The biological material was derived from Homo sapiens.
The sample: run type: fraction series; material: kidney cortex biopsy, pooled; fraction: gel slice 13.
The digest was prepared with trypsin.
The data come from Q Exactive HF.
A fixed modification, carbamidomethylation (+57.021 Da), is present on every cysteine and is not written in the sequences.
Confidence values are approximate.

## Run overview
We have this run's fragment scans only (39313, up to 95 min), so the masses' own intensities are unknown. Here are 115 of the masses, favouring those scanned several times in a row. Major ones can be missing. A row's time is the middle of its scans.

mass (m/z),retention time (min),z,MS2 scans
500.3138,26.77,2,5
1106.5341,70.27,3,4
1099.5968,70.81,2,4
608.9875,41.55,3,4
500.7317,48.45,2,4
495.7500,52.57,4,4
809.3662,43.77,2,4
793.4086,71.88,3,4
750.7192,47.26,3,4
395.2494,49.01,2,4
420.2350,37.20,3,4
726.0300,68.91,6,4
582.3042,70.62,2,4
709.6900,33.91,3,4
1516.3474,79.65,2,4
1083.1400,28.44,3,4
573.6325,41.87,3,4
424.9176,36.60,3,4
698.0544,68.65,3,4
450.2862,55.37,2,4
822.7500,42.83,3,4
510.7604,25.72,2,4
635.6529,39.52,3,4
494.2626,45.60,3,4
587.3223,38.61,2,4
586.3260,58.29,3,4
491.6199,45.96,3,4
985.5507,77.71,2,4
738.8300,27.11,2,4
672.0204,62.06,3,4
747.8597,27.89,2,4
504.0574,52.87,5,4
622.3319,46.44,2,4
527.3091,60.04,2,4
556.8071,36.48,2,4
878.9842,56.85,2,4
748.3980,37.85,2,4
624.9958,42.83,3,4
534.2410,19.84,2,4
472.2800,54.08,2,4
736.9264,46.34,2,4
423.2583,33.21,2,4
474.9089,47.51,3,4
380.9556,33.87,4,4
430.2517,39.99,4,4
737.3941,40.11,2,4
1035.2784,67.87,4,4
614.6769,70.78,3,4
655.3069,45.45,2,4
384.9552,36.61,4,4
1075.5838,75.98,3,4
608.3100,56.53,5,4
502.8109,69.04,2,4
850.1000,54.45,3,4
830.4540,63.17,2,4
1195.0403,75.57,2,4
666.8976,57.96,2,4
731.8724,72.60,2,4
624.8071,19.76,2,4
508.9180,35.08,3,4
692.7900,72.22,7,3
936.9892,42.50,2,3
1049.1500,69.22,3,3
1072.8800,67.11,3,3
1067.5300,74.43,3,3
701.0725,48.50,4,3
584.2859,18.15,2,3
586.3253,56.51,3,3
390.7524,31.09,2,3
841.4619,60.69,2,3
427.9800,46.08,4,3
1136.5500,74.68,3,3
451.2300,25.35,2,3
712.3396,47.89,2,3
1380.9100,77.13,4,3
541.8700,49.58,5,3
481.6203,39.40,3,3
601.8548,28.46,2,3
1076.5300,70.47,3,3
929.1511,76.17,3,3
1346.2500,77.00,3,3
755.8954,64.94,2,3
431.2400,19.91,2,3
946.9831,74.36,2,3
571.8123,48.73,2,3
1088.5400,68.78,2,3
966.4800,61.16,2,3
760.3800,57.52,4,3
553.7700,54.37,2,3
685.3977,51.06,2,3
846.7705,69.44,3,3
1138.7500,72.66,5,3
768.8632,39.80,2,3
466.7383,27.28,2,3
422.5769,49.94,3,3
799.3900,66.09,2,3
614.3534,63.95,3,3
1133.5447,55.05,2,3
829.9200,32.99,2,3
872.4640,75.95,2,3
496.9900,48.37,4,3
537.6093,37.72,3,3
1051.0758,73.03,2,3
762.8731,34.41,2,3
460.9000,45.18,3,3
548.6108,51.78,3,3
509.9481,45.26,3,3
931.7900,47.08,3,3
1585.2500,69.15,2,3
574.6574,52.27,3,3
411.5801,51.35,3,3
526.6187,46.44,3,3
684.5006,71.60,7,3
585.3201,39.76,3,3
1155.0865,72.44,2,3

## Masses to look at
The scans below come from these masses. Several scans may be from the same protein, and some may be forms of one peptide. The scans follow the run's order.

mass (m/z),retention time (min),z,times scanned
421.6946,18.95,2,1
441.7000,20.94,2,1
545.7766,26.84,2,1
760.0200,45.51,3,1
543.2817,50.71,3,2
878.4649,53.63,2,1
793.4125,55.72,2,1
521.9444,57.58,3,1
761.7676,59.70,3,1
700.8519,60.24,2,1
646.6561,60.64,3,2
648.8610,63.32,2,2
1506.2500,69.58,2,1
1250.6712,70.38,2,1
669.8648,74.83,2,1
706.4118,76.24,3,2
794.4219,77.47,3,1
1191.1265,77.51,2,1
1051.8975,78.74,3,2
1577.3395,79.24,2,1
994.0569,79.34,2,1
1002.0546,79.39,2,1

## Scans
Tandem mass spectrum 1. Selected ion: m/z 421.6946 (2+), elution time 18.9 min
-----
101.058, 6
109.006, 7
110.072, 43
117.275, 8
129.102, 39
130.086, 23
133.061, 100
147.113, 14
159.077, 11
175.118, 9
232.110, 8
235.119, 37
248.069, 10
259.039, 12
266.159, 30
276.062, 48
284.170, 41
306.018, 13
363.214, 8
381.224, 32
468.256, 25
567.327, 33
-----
Possible identities:
  DCVSPHK (confidence 0.99)
From: Beta-1,4-galactosyltransferase 1 (B4GALT1, P15291)
Peak assignments: 147.113 y1, 284.170 y2, 381.224 y3, 468.256 y4, 567.327 y5, 276.062 b2, 129.102 y1-H2O, 130.086 y1-NH3, 266.159 y2-H2O, 363.214 y3-H2O, 248.069 a2, 235.119 int(PH), 110.072 imm(H)

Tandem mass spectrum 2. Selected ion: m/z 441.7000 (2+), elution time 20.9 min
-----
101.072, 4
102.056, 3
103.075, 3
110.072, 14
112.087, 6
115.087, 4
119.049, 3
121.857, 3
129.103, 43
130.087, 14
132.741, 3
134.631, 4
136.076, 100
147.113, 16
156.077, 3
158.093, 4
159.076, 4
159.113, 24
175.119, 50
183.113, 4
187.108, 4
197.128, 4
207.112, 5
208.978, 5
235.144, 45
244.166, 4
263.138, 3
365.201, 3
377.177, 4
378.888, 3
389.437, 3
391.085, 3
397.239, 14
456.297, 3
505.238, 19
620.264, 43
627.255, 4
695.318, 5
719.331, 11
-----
Possible identities:
  YVDQSDR (confidence 0.99)
From: Transmembrane protein 119 (TMEM119, Q4V9L6)
Peak assignments: 175.119 y1, 377.177 y3, 505.238 y4, 620.264 y5, 719.331 y6, 263.138 b2, 158.093 y1-NH3, 235.144 a2, 101.072 imm(Q), 112.087 imm(R-NH3), 136.076 imm(Y)

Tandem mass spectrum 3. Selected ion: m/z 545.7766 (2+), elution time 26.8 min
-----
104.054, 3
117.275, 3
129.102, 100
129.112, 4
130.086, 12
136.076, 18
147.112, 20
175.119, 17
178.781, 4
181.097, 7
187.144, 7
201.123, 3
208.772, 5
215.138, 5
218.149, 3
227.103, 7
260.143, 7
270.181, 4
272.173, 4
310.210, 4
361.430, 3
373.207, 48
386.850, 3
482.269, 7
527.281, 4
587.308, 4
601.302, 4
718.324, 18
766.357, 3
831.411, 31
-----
Possible identities:
  MKLTEDPEK (confidence 0.95)
From: Nicotinate phosphoribosyltransferase (NAPRT, Q6XQN6)
Peak assignments: 147.112 y1, 373.207 y3, 718.324 y6, 831.411 y7, 260.143 b2, 129.102 y1-H2O, 130.086 y1-NH3, 104.054 imm(M)

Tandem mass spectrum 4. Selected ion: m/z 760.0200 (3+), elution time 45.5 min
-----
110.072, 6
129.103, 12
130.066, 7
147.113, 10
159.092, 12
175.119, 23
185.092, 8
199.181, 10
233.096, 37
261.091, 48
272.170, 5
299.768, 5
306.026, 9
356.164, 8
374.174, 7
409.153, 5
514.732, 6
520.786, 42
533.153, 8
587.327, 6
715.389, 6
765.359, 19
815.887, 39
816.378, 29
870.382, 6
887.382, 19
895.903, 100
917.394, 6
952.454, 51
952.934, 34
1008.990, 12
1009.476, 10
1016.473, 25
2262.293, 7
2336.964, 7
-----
Possible identities:
  EMLICTNMEDLREQTHTR selected as M+1 (confidence 0.90)
From: Septin-10 (SEPTIN10, Q9P0V9)
Peak assignments: 175.119 y1, 520.786 y8 2+, 765.359 y12 2+, 815.887 y13 2+, 895.903 y14 2+, 952.454 y15 2+, 1008.990 y16 2+, 261.091 b2, 374.174 b3, 887.382 y14-NH3 2+, 356.164 b3-H2O, 233.096 a2, 110.072 imm(H)

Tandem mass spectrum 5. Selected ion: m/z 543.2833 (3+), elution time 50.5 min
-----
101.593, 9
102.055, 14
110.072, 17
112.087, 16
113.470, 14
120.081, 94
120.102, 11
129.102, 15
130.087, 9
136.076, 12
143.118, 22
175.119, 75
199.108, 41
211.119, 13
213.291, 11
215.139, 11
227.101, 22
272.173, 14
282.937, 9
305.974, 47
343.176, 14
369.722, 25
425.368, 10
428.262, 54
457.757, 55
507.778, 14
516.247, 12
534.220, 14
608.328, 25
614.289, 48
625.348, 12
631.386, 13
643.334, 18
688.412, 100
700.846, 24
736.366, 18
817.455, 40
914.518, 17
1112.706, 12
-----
Possible identities:
  ARDAAEFELFFRR (confidence 0.99)
From: Nicotinate phosphoribosyltransferase (NAPRT, Q6XQN6)
Peak assignments: 175.119 y1, 625.348 y4, 369.722 y5 2+, 507.778 y7 2+, 643.334 y10 2+, 700.846 y11 2+, 343.176 b3, 614.289 b6, 608.328 y4-NH3, 211.119 b2-NH3, 102.055 imm(E), 112.087 imm(R-NH3), 120.081 imm(F)

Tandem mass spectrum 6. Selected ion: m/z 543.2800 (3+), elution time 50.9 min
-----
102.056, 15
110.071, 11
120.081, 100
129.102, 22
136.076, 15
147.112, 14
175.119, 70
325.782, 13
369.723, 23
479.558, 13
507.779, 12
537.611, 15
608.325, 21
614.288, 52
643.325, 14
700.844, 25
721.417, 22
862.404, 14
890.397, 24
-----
Same precursor as scan 5 and at about the same time. Shared peaks include scan 5's b6, y1, y5 2+, y7 2+ and y11 2+.
Possible identities:
  ARDAAEFELFFRR (confidence 0.90)
From: Nicotinate phosphoribosyltransferase (NAPRT, Q6XQN6)
Peak assignments: 175.119 y1, 369.723 y5 2+, 507.779 y7 2+, 700.844 y11 2+, 614.288 b6, 890.397 b8, 608.325 y4-NH3, 721.417 y5-NH3, 862.404 a8, 537.611 parent-NH3 3+, 102.056 imm(E), 120.081 imm(F)

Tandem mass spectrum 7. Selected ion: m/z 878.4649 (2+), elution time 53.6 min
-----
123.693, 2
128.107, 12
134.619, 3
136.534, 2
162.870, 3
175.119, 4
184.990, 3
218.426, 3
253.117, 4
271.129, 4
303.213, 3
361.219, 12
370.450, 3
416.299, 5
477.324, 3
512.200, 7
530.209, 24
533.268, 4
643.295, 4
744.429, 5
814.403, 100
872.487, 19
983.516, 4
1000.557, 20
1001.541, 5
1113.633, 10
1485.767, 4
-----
Possible identities:
  [+42.0106]-LDSGDLLQQAQEIRK (confidence 0.85)
From: Nicotinate phosphoribosyltransferase (NAPRT, Q6XQN6)
Peak assignments: 303.213 y2, 416.299 y3, 744.429 y6, 872.487 y7, 1000.557 y8, 1113.633 y9, 271.129 b2, 530.209 b5, 643.295 b6, 983.516 y8-NH3, 253.117 b2-H2O, 512.200 b5-H2O, 128.107 a1

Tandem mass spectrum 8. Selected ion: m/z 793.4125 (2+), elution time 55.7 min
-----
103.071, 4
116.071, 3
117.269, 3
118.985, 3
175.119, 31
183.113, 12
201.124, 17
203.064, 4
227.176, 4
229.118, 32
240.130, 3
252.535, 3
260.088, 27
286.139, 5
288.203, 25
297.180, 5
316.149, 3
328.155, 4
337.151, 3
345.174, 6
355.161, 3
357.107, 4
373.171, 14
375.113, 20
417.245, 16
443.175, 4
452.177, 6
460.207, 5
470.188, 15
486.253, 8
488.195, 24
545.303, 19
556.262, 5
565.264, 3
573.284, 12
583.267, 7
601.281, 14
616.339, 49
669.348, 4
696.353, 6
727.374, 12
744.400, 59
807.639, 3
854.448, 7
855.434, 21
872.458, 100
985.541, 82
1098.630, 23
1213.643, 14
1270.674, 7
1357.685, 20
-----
Possible identities:
  LDSGDLLQQAQEIR (confidence 0.99)
From: Nicotinate phosphoribosyltransferase (NAPRT, Q6XQN6)
Peak assignments: 175.119 y1, 288.203 y2, 417.245 y3, 545.303 y4, 616.339 y5, 744.400 y6, 872.458 y7, 985.541 y8, 1098.630 y9, 1213.643 y10, 1270.674 y11, 229.118 b2, 316.149 b3, 373.171 b4, 488.195 b5, 601.281 b6, 727.374 y6-NH3, 854.448 y7-H2O, 855.434 y7-NH3, 355.161 b4-H2O, 470.188 b5-H2O, 583.267 b6-H2O, 696.353 b7-H2O, 201.124 a2, 345.174 a4, 573.284 a6, 203.064 int(DS), 227.176 int(LL), 260.088 int(DSG), 286.139 int(GDL), 375.113 int(DSGD)

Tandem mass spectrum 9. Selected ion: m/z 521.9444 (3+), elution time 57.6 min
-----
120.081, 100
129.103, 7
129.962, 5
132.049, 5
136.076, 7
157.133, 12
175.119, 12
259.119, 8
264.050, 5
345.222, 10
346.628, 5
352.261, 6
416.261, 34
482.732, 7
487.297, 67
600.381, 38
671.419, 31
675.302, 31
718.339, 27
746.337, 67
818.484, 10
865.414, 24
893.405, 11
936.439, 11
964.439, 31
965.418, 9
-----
Possible identities:
  RCPFGGAFALAAGLR (confidence 0.99)
From: Nicotinate phosphoribosyltransferase (NAPRT, Q6XQN6)
Peak assignments: 175.119 y1, 345.222 y3, 416.261 y4, 487.297 y5, 600.381 y6, 671.419 y7, 818.484 y8, 675.302 b6, 746.337 b7, 893.405 b8, 964.439 b9, 718.339 a7, 865.414 a8, 120.081 imm(F)

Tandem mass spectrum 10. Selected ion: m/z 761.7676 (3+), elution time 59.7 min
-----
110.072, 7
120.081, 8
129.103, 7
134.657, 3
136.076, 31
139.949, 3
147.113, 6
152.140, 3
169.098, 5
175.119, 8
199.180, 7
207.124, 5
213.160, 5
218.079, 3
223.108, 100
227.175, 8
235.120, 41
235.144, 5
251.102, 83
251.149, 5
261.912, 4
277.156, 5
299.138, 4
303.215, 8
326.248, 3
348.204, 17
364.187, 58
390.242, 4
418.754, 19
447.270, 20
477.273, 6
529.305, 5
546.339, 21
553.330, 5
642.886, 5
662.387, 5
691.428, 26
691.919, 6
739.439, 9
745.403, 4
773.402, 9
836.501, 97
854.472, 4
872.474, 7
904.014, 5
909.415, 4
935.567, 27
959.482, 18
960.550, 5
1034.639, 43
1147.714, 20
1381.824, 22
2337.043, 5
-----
Possible identities:
  SYLLVYYPHIVVPPLPEKR (confidence 0.99)
From: Sorting nexin-4 (SNX4, O95219)
Peak assignments: 175.119 y1, 303.215 y2, 529.305 y4, 739.439 y6, 836.501 y7, 418.754 y7 2+, 935.567 y8, 1034.639 y9, 1147.714 y10, 642.886 y11 2+, 1381.824 y12, 691.428 y12 2+, 854.472 y14 2+, 904.014 y15 2+, 960.550 y16 2+, 251.102 b2, 364.187 b3, 477.273 b4, 223.108 a2, 199.180 int(LL-CO), 207.124 int(PH-CO), 213.160 int(LV), 227.175 int(LL), 235.120 int(PH), 251.149 int(HI), 277.156 int(YL), 348.204 int(PHI), 390.242 int(YLL), 447.270 int(PHIV), 546.339 int(PHIVV), 662.387 int(PPLPEK), 110.072 imm(H), 136.076 imm(Y)

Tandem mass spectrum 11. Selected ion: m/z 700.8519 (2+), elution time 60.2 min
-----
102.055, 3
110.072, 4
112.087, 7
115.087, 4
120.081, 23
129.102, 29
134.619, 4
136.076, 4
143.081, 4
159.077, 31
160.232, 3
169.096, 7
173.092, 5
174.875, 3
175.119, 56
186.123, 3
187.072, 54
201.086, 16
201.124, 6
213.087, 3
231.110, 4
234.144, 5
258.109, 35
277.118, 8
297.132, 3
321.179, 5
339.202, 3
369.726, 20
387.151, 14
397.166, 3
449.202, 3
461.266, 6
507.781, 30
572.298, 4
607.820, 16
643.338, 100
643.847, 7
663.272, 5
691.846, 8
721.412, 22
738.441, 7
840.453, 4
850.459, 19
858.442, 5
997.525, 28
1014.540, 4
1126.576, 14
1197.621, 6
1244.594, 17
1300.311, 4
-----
Compared with scan 6, this peptide measures about 227.13 Da lighter. The peaks in common include scan 6's y1, y5 2+ and y7 2+. Shifted by that mass: scan 6's b6 to 387.151 (b4 here).
Possible identities:
  DAAEFELFFRR (confidence 0.99)
From: Nicotinate phosphoribosyltransferase (NAPRT, Q6XQN6)
Peak assignments: 175.119 y1, 738.441 y5, 369.726 y5 2+, 507.781 y7 2+, 572.298 y8 2+, 607.820 y9 2+, 643.338 y10 2+, 187.072 b2, 258.109 b3, 387.151 b4, 461.266 y3-NH3, 721.412 y5-NH3, 850.459 y6-NH3, 997.525 y7-NH3, 1126.576 y8-NH3, 159.077 a2, 691.846 parent-H2O 2+, 115.087 int(AA-CO), 143.081 int(AA), 173.092 int(AE-CO), 201.086 int(AE), 277.118 int(EF), 102.055 imm(E), 112.087 imm(R-NH3), 120.081 imm(F)

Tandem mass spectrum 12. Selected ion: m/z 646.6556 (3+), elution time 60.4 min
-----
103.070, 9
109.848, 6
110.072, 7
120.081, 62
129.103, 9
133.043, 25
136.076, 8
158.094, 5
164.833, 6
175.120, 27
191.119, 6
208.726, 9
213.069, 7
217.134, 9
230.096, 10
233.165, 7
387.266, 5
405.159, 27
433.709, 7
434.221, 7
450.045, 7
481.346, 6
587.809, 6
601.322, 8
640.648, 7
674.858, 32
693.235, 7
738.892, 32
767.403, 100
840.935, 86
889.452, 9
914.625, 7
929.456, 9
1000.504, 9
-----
Possible identities:
  CPFGGAFALAAGLRDCVR (confidence 0.90)
From: Nicotinate phosphoribosyltransferase (NAPRT, Q6XQN6)
Peak assignments: 175.120 y1, 434.221 y3, 601.322 y11 2+, 674.858 y12 2+, 738.892 y14 2+, 767.403 y15 2+, 840.935 y16 2+, 889.452 y17 2+, 405.159 b3, 158.094 y1-NH3, 929.456 y8-NH3, 1000.504 y9-NH3, 133.043 a1, 230.096 a2, 640.648 parent-H2O 3+, 120.081 imm(F)

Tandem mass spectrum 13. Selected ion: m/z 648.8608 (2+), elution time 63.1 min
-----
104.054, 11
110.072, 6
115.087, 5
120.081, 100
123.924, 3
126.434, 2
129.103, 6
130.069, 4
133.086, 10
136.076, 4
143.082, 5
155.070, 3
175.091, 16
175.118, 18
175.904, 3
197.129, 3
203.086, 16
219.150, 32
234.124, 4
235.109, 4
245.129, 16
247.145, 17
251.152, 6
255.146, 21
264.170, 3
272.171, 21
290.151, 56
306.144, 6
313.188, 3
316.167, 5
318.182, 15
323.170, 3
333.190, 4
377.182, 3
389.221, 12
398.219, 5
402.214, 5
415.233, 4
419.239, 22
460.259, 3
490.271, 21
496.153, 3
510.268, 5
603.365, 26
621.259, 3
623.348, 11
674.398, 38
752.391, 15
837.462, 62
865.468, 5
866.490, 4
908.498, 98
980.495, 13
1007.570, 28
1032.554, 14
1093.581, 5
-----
Possible identities:
  AAFVAYALAFPR (confidence 0.99)
From: Nicotinate phosphoribosyltransferase (NAPRT, Q6XQN6)
Peak assignments: 175.118 y1, 272.171 y2, 419.239 y3, 490.271 y4, 603.365 y5, 674.398 y6, 837.462 y7, 908.498 y8, 1007.570 y9, 143.082 b2, 290.151 b3, 389.221 b4, 460.259 b5, 255.146 y2-NH3, 402.214 y3-NH3, 115.087 a2, 219.150 int(FV-CO), 235.109 int(AY), 245.129 int(FP), 247.145 int(FV), 306.144 int(AYA), 318.182 int(AFV), 120.081 imm(F), 136.076 imm(Y)
Probably co-isolated: MALDIEIATYR, charge 2, m/z 648.34; its peaks: 203.086 b2, 316.167 b3, 510.268 y4, 623.348 y5, 752.391 y6

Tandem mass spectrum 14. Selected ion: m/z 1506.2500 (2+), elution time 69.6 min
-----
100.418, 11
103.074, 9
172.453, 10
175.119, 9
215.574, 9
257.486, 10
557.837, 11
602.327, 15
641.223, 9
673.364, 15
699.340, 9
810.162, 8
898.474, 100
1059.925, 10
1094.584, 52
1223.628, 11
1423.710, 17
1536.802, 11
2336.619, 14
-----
Possible identities:
  LLGSDGSPLMDM[+15.9949]LQLAEEPVPQAGQELR selected as M+1 (confidence 0.50)
  LLGSDGSPLM[+15.9949]DMLQLAEEPVPQAGQELR selected as M+1 (confidence 0.40)
From: Nicotinate phosphoribosyltransferase (NAPRT, Q6XQN6)
Peak assignments under the best match: 175.119 y1, 602.327 y5, 673.364 y6, 898.474 y8, 1094.584 y10, 1223.628 y11, 1423.710 y13, 1536.802 y14

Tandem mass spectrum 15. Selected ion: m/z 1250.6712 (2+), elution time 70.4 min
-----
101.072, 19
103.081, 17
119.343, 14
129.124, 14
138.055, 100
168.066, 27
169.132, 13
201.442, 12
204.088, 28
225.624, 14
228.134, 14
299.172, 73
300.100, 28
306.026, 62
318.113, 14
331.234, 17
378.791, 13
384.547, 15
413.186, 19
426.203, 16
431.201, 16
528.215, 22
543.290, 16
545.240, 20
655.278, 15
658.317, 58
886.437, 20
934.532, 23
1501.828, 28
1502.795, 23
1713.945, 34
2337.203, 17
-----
Possible identities:
  LGQMLVEDIAKEGSQLTLQDLAK (confidence 0.60)
From: Glutathione hydrolase 5 proenzyme (GGT5, P36269), if the peptide is right
Peak assignments: 331.234 y3, 1501.828 y14, 299.172 b3, 543.290 b5, 886.437 b8, 413.186 b4-NH3, 2337.203 b22-NH3, 101.072 imm(Q)

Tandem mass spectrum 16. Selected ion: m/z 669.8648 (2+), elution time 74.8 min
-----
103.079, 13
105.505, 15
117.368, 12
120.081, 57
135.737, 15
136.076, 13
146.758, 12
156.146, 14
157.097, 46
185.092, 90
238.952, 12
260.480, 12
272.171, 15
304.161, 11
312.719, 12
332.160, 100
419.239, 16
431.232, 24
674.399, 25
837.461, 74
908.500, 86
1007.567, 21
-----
Compared with scan 13, the neutral mass is about 42.01 Da heavier. Recurring here: scan 13's y2, y3, y6, y7, y8 and y9. Shifted by that mass: scan 13's b2 to 185.092, b3 to 332.160, b4 to 431.232.
Possible identities:
  [+42.0106]-AAFVAYALAFPR (confidence 0.85)
From: Nicotinate phosphoribosyltransferase (NAPRT, Q6XQN6)
Peak assignments: 272.171 y2, 419.239 y3, 674.399 y6, 837.461 y7, 908.500 y8, 1007.567 y9, 185.092 b2, 332.160 b3, 431.232 b4, 157.097 a2, 304.161 a3, 120.081 imm(F), 136.076 imm(Y)

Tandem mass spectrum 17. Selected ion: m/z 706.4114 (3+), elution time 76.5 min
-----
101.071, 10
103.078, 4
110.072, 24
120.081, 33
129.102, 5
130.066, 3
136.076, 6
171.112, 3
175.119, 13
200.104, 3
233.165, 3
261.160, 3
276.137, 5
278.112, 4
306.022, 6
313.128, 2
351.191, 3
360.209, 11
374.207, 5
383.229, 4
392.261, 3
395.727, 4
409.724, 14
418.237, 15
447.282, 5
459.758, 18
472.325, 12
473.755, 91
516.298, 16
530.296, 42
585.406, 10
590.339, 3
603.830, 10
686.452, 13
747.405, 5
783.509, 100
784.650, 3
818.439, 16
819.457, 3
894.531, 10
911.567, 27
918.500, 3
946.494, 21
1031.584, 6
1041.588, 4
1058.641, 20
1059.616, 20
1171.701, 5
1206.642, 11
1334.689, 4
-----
Possible identities:
  HGRLPWAQLFQPTIALLR (confidence 0.99)
From: Glutathione hydrolase 5 proenzyme (GGT5, P36269)
Peak assignments: 175.119 y1, 472.325 y4, 585.406 y5, 686.452 y6, 783.509 y7, 392.261 y7 2+, 911.567 y8, 1058.641 y9, 1171.701 y10, 351.191 b3, 747.405 b6, 374.207 b6 2+, 818.439 b7, 409.724 b7 2+, 946.494 b8, 473.755 b8 2+, 530.296 b9 2+, 1206.642 b10, 603.830 b10 2+, 1334.689 b11, 894.531 y8-NH3, 447.282 y8-H2O 2+, 1041.588 b9-H2O, 918.500 a8, 200.104 int(AQ), 233.165 int(LF-CO), 261.160 int(LF), 383.229 int(PTIA), 101.071 imm(Q), 110.072 imm(H), 120.081 imm(F)

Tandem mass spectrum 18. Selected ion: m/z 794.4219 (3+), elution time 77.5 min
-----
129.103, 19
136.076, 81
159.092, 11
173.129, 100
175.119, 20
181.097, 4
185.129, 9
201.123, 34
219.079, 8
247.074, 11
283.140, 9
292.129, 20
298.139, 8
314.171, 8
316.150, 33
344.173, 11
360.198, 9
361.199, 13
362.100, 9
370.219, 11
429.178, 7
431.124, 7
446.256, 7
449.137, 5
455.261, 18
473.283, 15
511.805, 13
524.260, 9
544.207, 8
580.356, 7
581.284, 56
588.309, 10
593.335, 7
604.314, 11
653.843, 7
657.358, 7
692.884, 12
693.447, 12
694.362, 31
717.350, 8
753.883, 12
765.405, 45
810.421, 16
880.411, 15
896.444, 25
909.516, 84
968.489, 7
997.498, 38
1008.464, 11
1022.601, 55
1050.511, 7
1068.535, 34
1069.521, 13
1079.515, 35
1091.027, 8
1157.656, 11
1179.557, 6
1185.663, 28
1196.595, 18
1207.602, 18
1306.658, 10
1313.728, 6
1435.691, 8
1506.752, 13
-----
Possible identities:
  AAARPLLTDLYQATMALGYWR (confidence 0.99)
From: Nicotinate phosphoribosyltransferase (NAPRT, Q6XQN6)
Peak assignments: 175.119 y1, 361.199 y2, 524.260 y3, 581.284 y4, 694.362 y5, 765.405 y6, 896.444 y7, 997.498 y8, 1068.535 y9, 1196.595 y10, 370.219 b4, 580.356 b6, 693.447 b7, 909.516 b9, 455.261 b9 2+, 1022.601 b10, 511.805 b10 2+, 1185.663 b11, 593.335 b11 2+, 1313.728 b12, 657.358 b12 2+, 692.884 b13 2+, 344.173 y2-NH3, 1050.511 y9-H2O, 1179.557 y10-NH3, 446.256 b9-H2O 2+, 185.129 int(AL), 292.129 int(YQ), 136.076 imm(Y), 159.092 imm(W)

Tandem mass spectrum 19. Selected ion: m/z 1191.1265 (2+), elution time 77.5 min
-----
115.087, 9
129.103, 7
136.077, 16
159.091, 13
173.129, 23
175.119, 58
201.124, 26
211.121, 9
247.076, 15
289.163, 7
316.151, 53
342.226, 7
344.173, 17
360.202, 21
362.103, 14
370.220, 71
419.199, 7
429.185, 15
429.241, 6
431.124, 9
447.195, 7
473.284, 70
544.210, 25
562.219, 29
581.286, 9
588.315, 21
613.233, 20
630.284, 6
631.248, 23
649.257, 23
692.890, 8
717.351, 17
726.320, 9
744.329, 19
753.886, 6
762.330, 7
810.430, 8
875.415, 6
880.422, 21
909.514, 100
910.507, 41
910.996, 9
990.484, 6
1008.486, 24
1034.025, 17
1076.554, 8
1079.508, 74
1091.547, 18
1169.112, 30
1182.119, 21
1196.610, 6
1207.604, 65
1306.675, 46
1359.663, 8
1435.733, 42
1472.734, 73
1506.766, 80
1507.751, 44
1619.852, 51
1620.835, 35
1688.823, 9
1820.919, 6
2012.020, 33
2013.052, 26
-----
Same neutral mass as scan 18, in a different charge state and at about the same time. Recurring here: scan 18's b4, b9, b13 2+, y1, y4 and y10.
Possible identities:
  AAARPLLTDLYQATMALGYWR (confidence 0.90)
From: Nicotinate phosphoribosyltransferase (NAPRT, Q6XQN6)
Peak assignments: 175.119 y1, 581.286 y4, 1196.610 y10, 1359.663 y11, 1472.734 y12, 1688.823 y14, 2012.020 y17, 370.220 b4, 909.514 b9, 692.890 b13 2+, 344.173 y2-NH3, 115.087 a2, 342.226 a4, 1182.119 parent-H2O 2+, 136.077 imm(Y), 159.091 imm(W)

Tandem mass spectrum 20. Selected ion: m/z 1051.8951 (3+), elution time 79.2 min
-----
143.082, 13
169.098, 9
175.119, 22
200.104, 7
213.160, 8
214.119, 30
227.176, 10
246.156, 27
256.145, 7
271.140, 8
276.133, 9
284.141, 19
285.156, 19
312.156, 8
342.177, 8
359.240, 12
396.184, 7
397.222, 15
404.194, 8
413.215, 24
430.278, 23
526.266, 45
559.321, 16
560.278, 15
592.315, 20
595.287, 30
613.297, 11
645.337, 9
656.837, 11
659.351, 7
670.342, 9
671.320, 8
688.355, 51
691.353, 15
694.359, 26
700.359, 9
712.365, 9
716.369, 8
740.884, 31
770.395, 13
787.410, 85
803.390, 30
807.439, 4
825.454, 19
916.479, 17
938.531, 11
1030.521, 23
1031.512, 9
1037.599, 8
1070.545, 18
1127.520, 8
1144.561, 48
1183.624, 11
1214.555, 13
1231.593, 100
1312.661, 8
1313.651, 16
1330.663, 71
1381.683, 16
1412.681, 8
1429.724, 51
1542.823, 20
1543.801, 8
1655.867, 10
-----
Possible identities:
  AAAAQFQVPWLESVLIVVSNNIDEEALAR (confidence 0.99)
From: Nicotinate phosphoribosyltransferase (NAPRT, Q6XQN6)
Peak assignments: 175.119 y1, 246.156 y2, 359.240 y3, 430.278 y4, 559.321 y5, 803.390 y7, 916.479 y8, 1030.521 y9, 1144.561 y10, 1231.593 y11, 1330.663 y12, 1429.724 y13, 1542.823 y14, 143.082 b2, 214.119 b3, 285.156 b4, 413.215 b5, 560.278 b6, 787.410 b8, 1070.545 b10, 1183.624 b11, 1312.661 b12, 1214.555 y11-NH3, 396.184 b5-NH3, 671.320 b7-NH3, 1381.683 b13-H2O, 200.104 int(AQ), 213.160 int(VL), 227.176 int(LI), 256.145 int(PW-CO), 271.140 int(AAQ), 276.133 int(QF), 284.141 int(PW), 342.177 int(NNI), 397.222 int(PWL), 404.194 int(QFQ), 526.266 int(PWLE), 613.297 int(PWLES), 712.365 int(PWLESV)

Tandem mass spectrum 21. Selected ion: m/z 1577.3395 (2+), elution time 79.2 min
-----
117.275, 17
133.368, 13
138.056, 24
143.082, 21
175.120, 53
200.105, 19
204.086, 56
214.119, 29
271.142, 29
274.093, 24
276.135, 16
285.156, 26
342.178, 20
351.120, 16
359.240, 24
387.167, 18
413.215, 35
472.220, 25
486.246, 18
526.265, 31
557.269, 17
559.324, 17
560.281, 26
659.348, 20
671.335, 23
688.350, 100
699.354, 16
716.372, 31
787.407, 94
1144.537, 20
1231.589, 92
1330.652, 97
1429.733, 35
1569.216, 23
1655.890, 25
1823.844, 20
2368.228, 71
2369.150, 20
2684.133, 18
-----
The same neutral mass as scan 20, at another charge and at about the same time. Shared peaks include scan 20's b8, y1, y3, y5, y10, y11, y12 and y13.
Possible identities:
  AAAAQFQVPWLESVLIVVSNNIDEEALAR (confidence 0.99)
From: Nicotinate phosphoribosyltransferase (NAPRT, Q6XQN6)
Peak assignments: 175.120 y1, 359.240 y3, 559.324 y5, 1144.537 y10, 1231.589 y11, 1330.652 y12, 1429.733 y13, 1655.890 y15, 143.082 b2, 214.119 b3, 285.156 b4, 413.215 b5, 560.281 b6, 688.350 b7, 787.407 b8, 671.335 y6-NH3, 200.105 int(AQ), 271.142 int(AAQ), 276.135 int(QF), 342.178 int(NNI), 526.265 int(PWLE)

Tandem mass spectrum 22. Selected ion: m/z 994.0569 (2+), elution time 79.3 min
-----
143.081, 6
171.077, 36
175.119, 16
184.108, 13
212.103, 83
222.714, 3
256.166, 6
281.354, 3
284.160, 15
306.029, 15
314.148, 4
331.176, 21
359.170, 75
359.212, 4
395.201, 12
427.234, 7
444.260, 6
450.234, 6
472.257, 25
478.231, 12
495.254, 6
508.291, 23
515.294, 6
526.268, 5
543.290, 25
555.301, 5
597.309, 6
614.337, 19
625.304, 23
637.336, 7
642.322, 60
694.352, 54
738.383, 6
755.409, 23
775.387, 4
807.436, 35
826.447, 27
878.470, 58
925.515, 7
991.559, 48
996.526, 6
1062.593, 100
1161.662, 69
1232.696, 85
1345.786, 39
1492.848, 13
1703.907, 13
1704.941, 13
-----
Possible identities:
  [+26.0157]-SGLPNFLAVALALGELGYR (confidence 0.40)
From: Nicotinate phosphoribosyltransferase (NAPRT, Q6XQN6), if the peptide is right
Peak assignments: 175.119 y1, 395.201 y3, 508.291 y4, 637.336 y5, 694.352 y6, 807.436 y7, 878.470 y8, 991.559 y9, 1062.593 y10, 1161.662 y11, 1232.696 y12, 1345.786 y13, 1492.848 y14, 171.077 b2, 284.160 b3, 495.254 b5, 642.322 b6, 755.409 b7, 826.447 b8, 925.515 b9, 478.231 b5-NH3, 625.304 b6-NH3, 738.383 b7-NH3, 143.081 a2, 256.166 a3, 184.108 int(PN-CO), 212.103 int(PN), 359.170 int(PNF), 472.257 int(LPNF), 543.290 int(PNFLA)

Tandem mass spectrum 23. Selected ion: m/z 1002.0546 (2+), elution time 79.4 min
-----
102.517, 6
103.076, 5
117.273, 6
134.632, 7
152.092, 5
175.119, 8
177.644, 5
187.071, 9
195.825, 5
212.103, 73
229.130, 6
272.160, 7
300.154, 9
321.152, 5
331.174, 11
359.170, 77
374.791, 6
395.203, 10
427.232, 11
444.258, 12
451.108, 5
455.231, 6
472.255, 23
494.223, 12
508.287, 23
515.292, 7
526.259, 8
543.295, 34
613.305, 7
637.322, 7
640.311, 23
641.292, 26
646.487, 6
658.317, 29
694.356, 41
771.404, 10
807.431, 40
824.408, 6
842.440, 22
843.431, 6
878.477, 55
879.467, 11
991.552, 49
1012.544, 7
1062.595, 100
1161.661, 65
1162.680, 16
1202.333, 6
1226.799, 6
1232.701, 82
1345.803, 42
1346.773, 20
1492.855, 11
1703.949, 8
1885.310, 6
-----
Possible identities:
  [+42.0106]-SGLPNFLAVALALGELGYR (confidence 0.30)
From: Nicotinate phosphoribosyltransferase (NAPRT, Q6XQN6), if the peptide is right
Peak assignments: 175.119 y1, 395.203 y3, 508.287 y4, 637.322 y5, 694.356 y6, 807.431 y7, 878.477 y8, 991.552 y9, 1062.595 y10, 1161.661 y11, 1232.701 y12, 1492.855 y14, 1703.949 y16, 187.071 b2, 300.154 b3, 658.317 b6, 771.404 b7, 842.440 b8, 1012.544 b10, 321.152 y2-NH3, 494.223 b5-NH3, 640.311 b6-H2O, 641.292 b6-NH3, 272.160 a3, 212.103 int(PN), 359.170 int(PNF), 472.255 int(LPNF), 543.295 int(PNFLA)

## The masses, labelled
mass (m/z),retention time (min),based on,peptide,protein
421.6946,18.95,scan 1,DCVSPHK,B4GALT1
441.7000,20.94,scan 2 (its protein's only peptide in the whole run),YVDQSDR,TMEM119 (rests on one peptide)
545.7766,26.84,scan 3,MKLTEDPEK,NAPRT
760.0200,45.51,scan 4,EMLICTNMEDLREQTHTR selected as M+1,SEPTIN10
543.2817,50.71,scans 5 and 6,ARDAAEFELFFRR,NAPRT
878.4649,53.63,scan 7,[+42.0106]-LDSGDLLQQAQEIRK,NAPRT
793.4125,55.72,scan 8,LDSGDLLQQAQEIR,NAPRT
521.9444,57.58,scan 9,RCPFGGAFALAAGLR,NAPRT
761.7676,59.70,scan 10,SYLLVYYPHIVVPPLPEKR,SNX4
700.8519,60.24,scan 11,DAAEFELFFRR,NAPRT
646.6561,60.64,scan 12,CPFGGAFALAAGLRDCVR,NAPRT
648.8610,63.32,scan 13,AAFVAYALAFPR,NAPRT
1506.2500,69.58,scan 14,LLGSDGSPLMDM[+15.9949]LQLAEEPVPQAGQELR selected as M+1 (site uncertain),NAPRT
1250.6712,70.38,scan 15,LGQMLVEDIAKEGSQLTLQDLAK (uncertain),"GGT5, if the peptide is right"
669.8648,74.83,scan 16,[+42.0106]-AAFVAYALAFPR,NAPRT
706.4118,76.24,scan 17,HGRLPWAQLFQPTIALLR,GGT5
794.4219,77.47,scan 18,AAARPLLTDLYQATMALGYWR,NAPRT
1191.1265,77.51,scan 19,AAARPLLTDLYQATMALGYWR,NAPRT
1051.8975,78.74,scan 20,AAAAQFQVPWLESVLIVVSNNIDEEALAR,NAPRT
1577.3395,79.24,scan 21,AAAAQFQVPWLESVLIVVSNNIDEEALAR,NAPRT
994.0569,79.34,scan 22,[+26.0157]-SGLPNFLAVALALGELGYR (only a guess),"NAPRT, if the peptide is right"
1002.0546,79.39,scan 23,[+42.0106]-SGLPNFLAVALALGELGYR (only a guess),"NAPRT, if the peptide is right"

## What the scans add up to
- Scans 3, 5, 6, 7, 8, 9, 11, 12, 13, 14, 16, 18, 19, 20 and 21: 11 peptides of Nicotinate phosphoribosyltransferase (NAPRT, Q6XQN6). These scans cover residues 11-31, 35-65, 270-281, 319-333, 337-365, 406-414 and 426-453 of its 538 residues. Scans 22 and 23 may belong here too.